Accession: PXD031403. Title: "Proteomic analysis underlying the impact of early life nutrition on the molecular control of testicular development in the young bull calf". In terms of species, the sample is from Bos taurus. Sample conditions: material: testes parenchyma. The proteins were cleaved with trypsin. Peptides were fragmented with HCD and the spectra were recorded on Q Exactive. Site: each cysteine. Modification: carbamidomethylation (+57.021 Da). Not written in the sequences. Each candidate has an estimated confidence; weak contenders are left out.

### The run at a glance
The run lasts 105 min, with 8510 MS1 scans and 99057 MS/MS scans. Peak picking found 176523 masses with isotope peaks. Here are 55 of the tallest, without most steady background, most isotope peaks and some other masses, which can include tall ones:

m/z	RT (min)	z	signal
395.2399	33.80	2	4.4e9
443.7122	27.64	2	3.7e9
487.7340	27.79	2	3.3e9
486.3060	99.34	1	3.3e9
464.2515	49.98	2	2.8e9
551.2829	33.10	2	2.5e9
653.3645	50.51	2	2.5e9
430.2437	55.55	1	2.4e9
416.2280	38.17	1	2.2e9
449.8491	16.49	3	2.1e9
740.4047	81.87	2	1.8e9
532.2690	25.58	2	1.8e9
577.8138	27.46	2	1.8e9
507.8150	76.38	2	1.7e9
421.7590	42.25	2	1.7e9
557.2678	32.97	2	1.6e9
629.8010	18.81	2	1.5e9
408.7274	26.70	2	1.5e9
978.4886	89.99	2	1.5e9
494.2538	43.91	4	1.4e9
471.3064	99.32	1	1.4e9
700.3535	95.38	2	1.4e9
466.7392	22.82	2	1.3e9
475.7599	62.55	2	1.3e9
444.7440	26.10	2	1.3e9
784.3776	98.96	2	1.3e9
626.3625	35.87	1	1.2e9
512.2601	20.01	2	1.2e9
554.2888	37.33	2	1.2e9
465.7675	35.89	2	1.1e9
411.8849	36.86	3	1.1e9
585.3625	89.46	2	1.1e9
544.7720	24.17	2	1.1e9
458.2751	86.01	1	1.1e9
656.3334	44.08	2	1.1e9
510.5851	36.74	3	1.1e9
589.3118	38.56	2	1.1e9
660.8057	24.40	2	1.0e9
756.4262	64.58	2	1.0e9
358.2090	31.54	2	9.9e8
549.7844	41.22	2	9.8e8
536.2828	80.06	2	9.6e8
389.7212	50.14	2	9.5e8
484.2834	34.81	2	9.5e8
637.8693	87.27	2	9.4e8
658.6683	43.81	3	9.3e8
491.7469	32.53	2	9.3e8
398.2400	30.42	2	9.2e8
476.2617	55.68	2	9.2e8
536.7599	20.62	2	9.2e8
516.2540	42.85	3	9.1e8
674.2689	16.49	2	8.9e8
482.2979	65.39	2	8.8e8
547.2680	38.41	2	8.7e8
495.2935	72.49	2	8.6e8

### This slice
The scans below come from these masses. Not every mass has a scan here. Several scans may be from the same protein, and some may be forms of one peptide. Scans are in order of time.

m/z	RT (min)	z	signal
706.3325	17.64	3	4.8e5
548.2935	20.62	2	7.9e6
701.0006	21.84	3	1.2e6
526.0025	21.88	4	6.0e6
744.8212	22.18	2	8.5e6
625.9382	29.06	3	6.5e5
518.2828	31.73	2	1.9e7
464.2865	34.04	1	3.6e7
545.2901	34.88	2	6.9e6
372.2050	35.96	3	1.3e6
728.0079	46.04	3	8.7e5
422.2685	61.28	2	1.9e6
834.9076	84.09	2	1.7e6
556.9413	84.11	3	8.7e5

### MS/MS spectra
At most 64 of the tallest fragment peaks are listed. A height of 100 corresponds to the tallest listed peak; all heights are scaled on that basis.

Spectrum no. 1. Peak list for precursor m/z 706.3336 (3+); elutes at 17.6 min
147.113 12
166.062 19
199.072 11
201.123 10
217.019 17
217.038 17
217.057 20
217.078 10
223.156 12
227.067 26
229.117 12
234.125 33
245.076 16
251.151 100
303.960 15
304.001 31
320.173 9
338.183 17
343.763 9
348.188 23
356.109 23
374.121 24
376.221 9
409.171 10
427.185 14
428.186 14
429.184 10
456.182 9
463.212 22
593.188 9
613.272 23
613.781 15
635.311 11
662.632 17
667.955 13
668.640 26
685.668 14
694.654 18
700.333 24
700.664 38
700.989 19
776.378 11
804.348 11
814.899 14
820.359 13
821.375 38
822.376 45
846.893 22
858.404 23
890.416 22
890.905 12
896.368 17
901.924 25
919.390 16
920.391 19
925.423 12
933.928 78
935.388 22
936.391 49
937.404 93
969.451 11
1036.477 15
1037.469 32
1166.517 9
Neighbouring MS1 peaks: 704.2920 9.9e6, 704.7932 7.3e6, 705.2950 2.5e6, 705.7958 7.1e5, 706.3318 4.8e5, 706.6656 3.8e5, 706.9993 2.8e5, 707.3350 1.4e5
Leading candidate: LHSSPQM[+15.9949]AAQHHVVDDGSGK, probability 90%
Fragment ions: 251.151 = b2, 933.928 = y18(2+), 700.664 = precursor-17(3+), 668.640 = y19(3+), 901.924 = y18-64(2+), 700.333 = precursor-18(3+), 858.404 = y17-64(2+), 348.188 = y4, 890.416 = y17(2+), 463.212 = y5, 846.893 = y16(2+), 338.183 = b3, 814.899 = y16-64(2+), 147.113 = y1, 223.156 = a2, 925.423 = y18-17(2+), 776.378 = y8, 320.173 = b3-18

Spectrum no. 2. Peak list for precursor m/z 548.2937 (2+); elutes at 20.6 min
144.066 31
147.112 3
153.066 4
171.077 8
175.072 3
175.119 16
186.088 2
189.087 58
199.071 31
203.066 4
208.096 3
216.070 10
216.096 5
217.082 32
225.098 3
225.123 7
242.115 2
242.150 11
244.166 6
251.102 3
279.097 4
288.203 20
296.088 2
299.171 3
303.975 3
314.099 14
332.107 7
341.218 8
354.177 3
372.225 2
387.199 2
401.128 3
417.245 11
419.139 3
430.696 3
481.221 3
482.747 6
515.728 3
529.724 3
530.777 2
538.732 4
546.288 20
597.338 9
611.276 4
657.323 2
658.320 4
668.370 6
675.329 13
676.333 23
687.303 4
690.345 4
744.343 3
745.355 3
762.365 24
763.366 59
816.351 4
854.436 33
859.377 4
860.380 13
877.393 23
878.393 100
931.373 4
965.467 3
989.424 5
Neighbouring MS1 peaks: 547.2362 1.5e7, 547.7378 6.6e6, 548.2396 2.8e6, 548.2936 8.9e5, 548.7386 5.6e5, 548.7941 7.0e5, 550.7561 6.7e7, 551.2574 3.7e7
Leading candidate: LQGEAPQGAPK, probability 99%
Fragment ions: 763.366 = b8-18, 854.436 = y9, 242.150 = b2, 597.338 = y6, 225.123 = b2-17, 482.747 = y10-18(2+), 244.166 = y2, 668.370 = y7, 354.177 = internal APQG, 965.467 = y10-17, 299.171 = b3, 147.112 = y1, 372.225 = y4
Probably mixed in: DTDSEEEIR [z=2] - 175.119 = y1, 217.082 = b2, 288.203 = y2, 332.107 = b3, 417.245 = y3, 419.139 = b4, 546.288 = y4, 675.329 = y5, 762.365 = y6, 877.393 = y7

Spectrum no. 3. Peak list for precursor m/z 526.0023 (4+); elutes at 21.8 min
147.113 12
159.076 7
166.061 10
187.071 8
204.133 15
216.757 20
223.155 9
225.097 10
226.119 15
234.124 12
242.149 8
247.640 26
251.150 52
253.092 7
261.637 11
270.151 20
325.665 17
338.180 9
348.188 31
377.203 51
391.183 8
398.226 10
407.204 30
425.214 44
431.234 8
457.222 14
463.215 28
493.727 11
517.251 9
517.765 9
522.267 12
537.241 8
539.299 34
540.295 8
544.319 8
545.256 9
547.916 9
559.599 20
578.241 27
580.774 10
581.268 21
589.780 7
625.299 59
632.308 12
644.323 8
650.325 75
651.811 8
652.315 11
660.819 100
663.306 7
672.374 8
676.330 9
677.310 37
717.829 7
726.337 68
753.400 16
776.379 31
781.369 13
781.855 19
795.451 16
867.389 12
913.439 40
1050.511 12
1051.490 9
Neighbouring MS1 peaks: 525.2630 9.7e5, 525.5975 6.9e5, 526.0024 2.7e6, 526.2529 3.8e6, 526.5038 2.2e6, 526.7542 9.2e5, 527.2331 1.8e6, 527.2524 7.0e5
Compared with scan 1, this peptide measures about 16.00 Da lighter. The peaks in common include scan 1's b2, b3, y1, y4, y5 and y8.
Leading candidate: LHSSPQMAAQHHVVDDGSGK, probability 99%
Fragment ions: 660.819 = y13(2+), 650.325 = b6, 726.337 = y14(2+), 625.299 = y12(2+), 251.150 = b2, 425.214 = b4, 913.439 = y9, 677.310 = y7, 776.379 = y8, 348.188 = y4, 407.204 = b4-18, 463.215 = y5, 578.241 = y6, 581.268 = y11-17(2+), 559.599 = y16(3+), 781.855 = y15-17(2+), 325.665 = b6(2+), 226.119 = internal PQ, 204.133 = y2, 457.222 = y9(2+), 781.369 = b7, 147.113 = y1, 632.308 = b6-18, 522.267 = b5, 261.637 = b5(2+), 652.315 = y13-18(2+) 13C, 580.774 = y11-18(2+), 225.097 = internal HS, 1051.490 = b10, 517.251 = b10-18(2+), 338.180 = b3, 223.155 = a2, 651.811 = y13-18(2+), 391.183 = b7(2+), 717.829 = y14-17(2+), 589.780 = y11(2+), 663.306 = b12(2+)

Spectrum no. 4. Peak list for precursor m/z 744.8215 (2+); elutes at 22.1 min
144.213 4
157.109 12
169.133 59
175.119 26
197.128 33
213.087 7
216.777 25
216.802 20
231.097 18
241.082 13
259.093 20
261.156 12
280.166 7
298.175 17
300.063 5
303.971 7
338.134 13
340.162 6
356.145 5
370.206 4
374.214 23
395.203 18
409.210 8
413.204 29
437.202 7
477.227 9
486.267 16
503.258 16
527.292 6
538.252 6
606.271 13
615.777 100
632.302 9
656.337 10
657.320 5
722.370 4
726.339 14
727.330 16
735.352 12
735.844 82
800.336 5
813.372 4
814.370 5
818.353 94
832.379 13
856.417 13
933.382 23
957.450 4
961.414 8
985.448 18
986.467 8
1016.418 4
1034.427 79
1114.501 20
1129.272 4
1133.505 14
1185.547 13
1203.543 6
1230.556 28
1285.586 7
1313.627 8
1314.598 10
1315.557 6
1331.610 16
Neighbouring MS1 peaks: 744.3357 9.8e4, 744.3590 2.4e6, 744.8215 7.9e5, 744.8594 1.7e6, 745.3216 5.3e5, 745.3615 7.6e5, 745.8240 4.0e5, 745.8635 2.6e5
Leading candidate: EEPVTDPDESENK, probability 99%
Fragment ions: 615.777 = y11(2+), 818.353 = y7, 1034.427 = y9, 169.133 = internal PV-28, 197.128 = internal PV, 413.204 = internal PVTD, 1230.556 = y11, 933.382 = y8, 259.093 = b2, 231.097 = a2, 298.175 = internal PVT, 1133.505 = y10, 606.271 = y5, 338.134 = b3-18, 241.082 = b2-18, 261.156 = y2, 477.227 = y4, 280.166 = internal PVT-18, 437.202 = b4-18, 213.087 = internal DP, 538.252 = b5-18, 356.145 = b3, 800.336 = y7-18, 1016.418 = y9-18

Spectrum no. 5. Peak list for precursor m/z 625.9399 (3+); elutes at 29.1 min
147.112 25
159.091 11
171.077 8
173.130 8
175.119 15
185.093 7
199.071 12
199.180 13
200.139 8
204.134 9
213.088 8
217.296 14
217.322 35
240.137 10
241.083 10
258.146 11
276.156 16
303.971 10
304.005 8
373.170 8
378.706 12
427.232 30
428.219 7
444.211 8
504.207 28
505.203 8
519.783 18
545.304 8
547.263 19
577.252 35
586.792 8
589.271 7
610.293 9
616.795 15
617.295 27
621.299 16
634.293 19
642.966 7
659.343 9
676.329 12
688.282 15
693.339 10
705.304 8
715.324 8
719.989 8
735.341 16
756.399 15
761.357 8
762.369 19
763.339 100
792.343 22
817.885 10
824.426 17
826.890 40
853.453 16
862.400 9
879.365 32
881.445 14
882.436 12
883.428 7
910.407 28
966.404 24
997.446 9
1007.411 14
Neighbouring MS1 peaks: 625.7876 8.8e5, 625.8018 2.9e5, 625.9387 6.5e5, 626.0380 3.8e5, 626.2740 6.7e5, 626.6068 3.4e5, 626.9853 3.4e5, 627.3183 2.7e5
Leading candidate: RFQDSEFSSSQGEDEK, probability 99%
Fragment ions: 763.339 = b6, 577.252 = y5, 879.365 = y8, 910.407 = b7, 147.112 = y1, 966.404 = y9, 792.343 = y7, 634.293 = b5, 547.263 = b4, 735.341 = a6, 276.156 = y2, 688.282 = y6-17, 258.146 = y2-18, 997.446 = b8, 373.170 = y3-18, 705.304 = y6

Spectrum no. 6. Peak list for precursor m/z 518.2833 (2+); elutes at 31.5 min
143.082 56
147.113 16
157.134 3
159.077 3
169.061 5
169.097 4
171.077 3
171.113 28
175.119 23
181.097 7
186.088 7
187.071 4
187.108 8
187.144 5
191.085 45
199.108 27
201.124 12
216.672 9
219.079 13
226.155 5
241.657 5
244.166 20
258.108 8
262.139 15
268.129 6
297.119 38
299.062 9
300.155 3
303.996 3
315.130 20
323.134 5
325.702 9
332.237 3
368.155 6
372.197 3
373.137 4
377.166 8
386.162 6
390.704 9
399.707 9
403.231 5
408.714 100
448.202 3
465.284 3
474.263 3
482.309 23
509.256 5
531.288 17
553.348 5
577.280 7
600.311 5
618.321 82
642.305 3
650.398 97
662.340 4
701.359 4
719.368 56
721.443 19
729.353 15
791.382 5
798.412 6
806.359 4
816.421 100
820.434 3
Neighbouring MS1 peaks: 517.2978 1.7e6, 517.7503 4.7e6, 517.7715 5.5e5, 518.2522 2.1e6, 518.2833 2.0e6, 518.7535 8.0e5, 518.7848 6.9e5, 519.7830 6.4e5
Leading candidate: EGQAPAPPIR, probability 99%
Fragment ions: 650.398 = y6, 297.119 = b3-18, 482.309 = y4, 175.119 = y1, 315.130 = b3, 721.443 = y7, 325.702 = y6(2+), 368.155 = b4-18, 553.348 = y5, 169.061 = b2-18, 187.071 = b2, 465.284 = y4-17, 159.077 = a2

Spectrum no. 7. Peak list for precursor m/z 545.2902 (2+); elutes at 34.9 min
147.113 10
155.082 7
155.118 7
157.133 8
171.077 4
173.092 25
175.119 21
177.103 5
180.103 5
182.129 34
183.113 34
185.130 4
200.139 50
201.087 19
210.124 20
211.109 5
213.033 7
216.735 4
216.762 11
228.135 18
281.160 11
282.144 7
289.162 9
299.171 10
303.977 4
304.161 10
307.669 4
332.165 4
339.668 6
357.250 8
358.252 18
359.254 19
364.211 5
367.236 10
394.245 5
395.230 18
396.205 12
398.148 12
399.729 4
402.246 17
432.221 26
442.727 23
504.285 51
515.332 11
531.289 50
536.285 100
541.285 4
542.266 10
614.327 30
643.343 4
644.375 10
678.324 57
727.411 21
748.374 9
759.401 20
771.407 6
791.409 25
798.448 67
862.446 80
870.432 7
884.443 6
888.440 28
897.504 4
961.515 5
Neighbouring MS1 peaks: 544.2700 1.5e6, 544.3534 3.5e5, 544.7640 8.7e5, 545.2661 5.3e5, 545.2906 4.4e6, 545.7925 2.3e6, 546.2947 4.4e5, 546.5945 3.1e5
Leading candidate: QVALM[+15.9949]VQER, probability 99%
Fragment ions: 536.285 = precursor-18(2+), 862.446 = y7, 798.448 = y7-64, 678.324 = y5, 531.289 = y4, 200.139 = a2, 614.327 = y5-64, 432.221 = y3, 791.409 = y6, 175.119 = y1, 727.411 = y6-64, 210.124 = b2-18, 395.230 = b4-17, 228.135 = b2, 396.205 = y6(2+), 281.160 = b3-18, 304.161 = y2, 542.266 = b5-17, 299.171 = b3, 157.133 = internal AL-28, 282.144 = b3-17, 339.668 = y5(2+), 961.515 = y8, 364.211 = y6-64(2+), 211.109 = b2-17, 394.245 = b4-18, 541.285 = b5-18, 307.669 = y5-64(2+), 185.130 = internal AL, 332.165 = internal ALM[+15.9949]

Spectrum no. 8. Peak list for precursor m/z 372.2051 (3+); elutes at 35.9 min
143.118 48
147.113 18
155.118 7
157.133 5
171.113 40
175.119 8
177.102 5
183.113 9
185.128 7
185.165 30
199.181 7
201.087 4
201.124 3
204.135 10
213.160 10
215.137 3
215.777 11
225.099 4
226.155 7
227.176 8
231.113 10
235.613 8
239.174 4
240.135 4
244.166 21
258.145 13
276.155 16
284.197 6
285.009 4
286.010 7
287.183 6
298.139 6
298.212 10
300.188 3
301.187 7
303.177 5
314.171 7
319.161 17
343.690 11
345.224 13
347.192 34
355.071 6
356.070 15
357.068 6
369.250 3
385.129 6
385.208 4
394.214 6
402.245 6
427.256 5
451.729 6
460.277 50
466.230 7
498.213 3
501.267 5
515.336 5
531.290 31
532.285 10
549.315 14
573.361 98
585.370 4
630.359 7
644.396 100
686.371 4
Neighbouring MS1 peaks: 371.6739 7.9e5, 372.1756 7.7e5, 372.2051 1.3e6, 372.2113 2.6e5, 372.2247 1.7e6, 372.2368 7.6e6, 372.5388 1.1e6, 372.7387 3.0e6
Leading candidate: LVDTHFVQR, probability 90%
Fragment ions: 185.165 = a2, 549.315 = y4, 343.690 = y5(2+), 532.285 = y4-17, 213.160 = b2, 175.119 = y1, 451.729 = y7(2+), 402.245 = y3, 394.214 = y6(2+), 303.177 = y2, 385.208 = y6-18(2+), 686.371 = y5, 300.188 = a3

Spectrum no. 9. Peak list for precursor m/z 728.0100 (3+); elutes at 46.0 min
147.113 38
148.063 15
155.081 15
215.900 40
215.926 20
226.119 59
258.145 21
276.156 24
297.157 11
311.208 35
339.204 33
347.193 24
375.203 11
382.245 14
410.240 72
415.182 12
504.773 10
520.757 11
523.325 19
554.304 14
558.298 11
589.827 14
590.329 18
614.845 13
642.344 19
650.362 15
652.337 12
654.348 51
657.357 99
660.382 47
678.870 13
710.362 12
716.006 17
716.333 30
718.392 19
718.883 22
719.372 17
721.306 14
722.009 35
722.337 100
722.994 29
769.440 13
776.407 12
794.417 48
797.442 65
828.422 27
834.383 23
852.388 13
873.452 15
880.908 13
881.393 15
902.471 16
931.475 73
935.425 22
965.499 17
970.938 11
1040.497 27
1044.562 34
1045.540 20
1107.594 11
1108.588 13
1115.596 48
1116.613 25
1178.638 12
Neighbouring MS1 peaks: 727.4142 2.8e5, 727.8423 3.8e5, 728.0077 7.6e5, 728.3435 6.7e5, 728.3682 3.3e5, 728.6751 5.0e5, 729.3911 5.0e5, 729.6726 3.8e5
Leading candidate: QLTHLEEMQHTISNDEEK, probability 90%
Fragment ions: 722.337 = precursor-17(3+), 147.113 = y1, 722.009 = precursor-18(3+), 276.156 = y2, 834.383 = y7, 935.425 = y8, 258.145 = y2-18, 721.306 = y6, 970.938 = y16(2+)

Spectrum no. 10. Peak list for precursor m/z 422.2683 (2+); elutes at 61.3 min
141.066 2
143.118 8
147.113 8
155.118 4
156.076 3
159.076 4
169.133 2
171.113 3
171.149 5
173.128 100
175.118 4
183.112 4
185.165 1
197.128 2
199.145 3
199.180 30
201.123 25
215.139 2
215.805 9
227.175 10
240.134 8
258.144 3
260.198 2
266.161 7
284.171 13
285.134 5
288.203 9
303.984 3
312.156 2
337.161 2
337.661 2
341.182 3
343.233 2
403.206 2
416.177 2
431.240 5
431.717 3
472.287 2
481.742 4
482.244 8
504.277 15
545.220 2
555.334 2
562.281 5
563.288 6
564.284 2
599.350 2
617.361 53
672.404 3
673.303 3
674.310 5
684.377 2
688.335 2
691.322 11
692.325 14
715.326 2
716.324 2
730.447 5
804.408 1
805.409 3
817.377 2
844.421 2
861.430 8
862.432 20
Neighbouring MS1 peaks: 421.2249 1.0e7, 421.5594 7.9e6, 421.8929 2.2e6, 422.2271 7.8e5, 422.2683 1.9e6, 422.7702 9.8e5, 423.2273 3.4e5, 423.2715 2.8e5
Leading candidate: LIISELR, probability 80% / none of these, probability 20%
Fragment ions: 617.361 = y5, 199.180 = a2, 504.277 = y4, 227.175 = b2, 288.203 = y2, 730.447 = y6, 175.118 = y1, 599.350 = y5-18
Probably mixed in: TVVTGIEMFHK [z=3] - 147.113 = y1, 201.123 = b2, 284.171 = y2, 431.240 = y3, 562.281 = y4, 691.322 = y5, 804.408 = y6, 861.430 = y7

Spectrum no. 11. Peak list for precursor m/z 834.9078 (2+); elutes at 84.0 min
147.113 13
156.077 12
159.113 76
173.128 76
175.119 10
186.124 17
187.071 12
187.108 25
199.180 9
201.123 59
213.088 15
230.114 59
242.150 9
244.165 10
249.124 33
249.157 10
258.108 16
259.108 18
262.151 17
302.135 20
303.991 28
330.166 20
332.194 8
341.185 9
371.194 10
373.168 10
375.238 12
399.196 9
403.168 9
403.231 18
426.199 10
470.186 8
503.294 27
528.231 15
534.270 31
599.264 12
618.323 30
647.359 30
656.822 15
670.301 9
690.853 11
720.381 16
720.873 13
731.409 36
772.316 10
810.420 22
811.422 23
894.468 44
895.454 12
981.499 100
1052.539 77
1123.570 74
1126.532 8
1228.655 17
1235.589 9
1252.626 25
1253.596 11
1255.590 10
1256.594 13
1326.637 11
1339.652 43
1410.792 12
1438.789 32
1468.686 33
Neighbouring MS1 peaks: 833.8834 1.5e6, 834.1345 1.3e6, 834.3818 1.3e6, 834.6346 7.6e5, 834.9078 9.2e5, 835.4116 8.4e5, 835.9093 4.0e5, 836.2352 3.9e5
Leading candidate: TVESEAASYLDQISR, probability 99%
Fragment ions: 981.499 = y8, 1052.539 = y9, 173.128 = a2, 1123.570 = y10, 201.123 = b2, 230.114 = internal AAS, 894.468 = y7, 1339.652 = y12, 731.409 = y6, 1468.686 = y13, 618.323 = y5, 503.294 = y4, 1252.626 = y11, 330.166 = b3, 262.151 = y2, 528.231 = b5-18, 375.238 = y3, 599.264 = b6-18, 175.119 = y1, 670.301 = b7-18, 1235.589 = y11-17, 242.150 = internal QI

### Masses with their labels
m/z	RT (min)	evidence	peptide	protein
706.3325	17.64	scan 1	LHSSPQM[+15.9949]AAQHHVVDDGSGK	SCIN
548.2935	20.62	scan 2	LQGEAPQGAPK	TRIOBP
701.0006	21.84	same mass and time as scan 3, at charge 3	LHSSPQMAAQHHVVDDGSGK	SCIN
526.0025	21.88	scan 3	LHSSPQMAAQHHVVDDGSGK	SCIN
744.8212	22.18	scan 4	EEPVTDPDESENK	NOP56
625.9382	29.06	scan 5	RFQDSEFSSSQGEDEK	FAM169A
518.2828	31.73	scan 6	EGQAPAPPIR	SCIN
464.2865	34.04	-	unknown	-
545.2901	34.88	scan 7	QVALM[+15.9949]VQER	ALDH7A1
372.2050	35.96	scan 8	LVDTHFVQR	POLR3C
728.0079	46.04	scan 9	QLTHLEEMQHTISNDEEK	ARHGEF1
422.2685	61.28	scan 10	LIISELR (uncertain)	PSME3, if the peptide is right
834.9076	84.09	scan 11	TVESEAASYLDQISR	PSME3
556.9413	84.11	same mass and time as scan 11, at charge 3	TVESEAASYLDQISR	PSME3

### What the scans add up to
- Scans 1, 3 and 6: 2 peptides of Scinderin (SCIN, Q28046). These scans cover residues 378-397 and 502-511 of its 715 residues.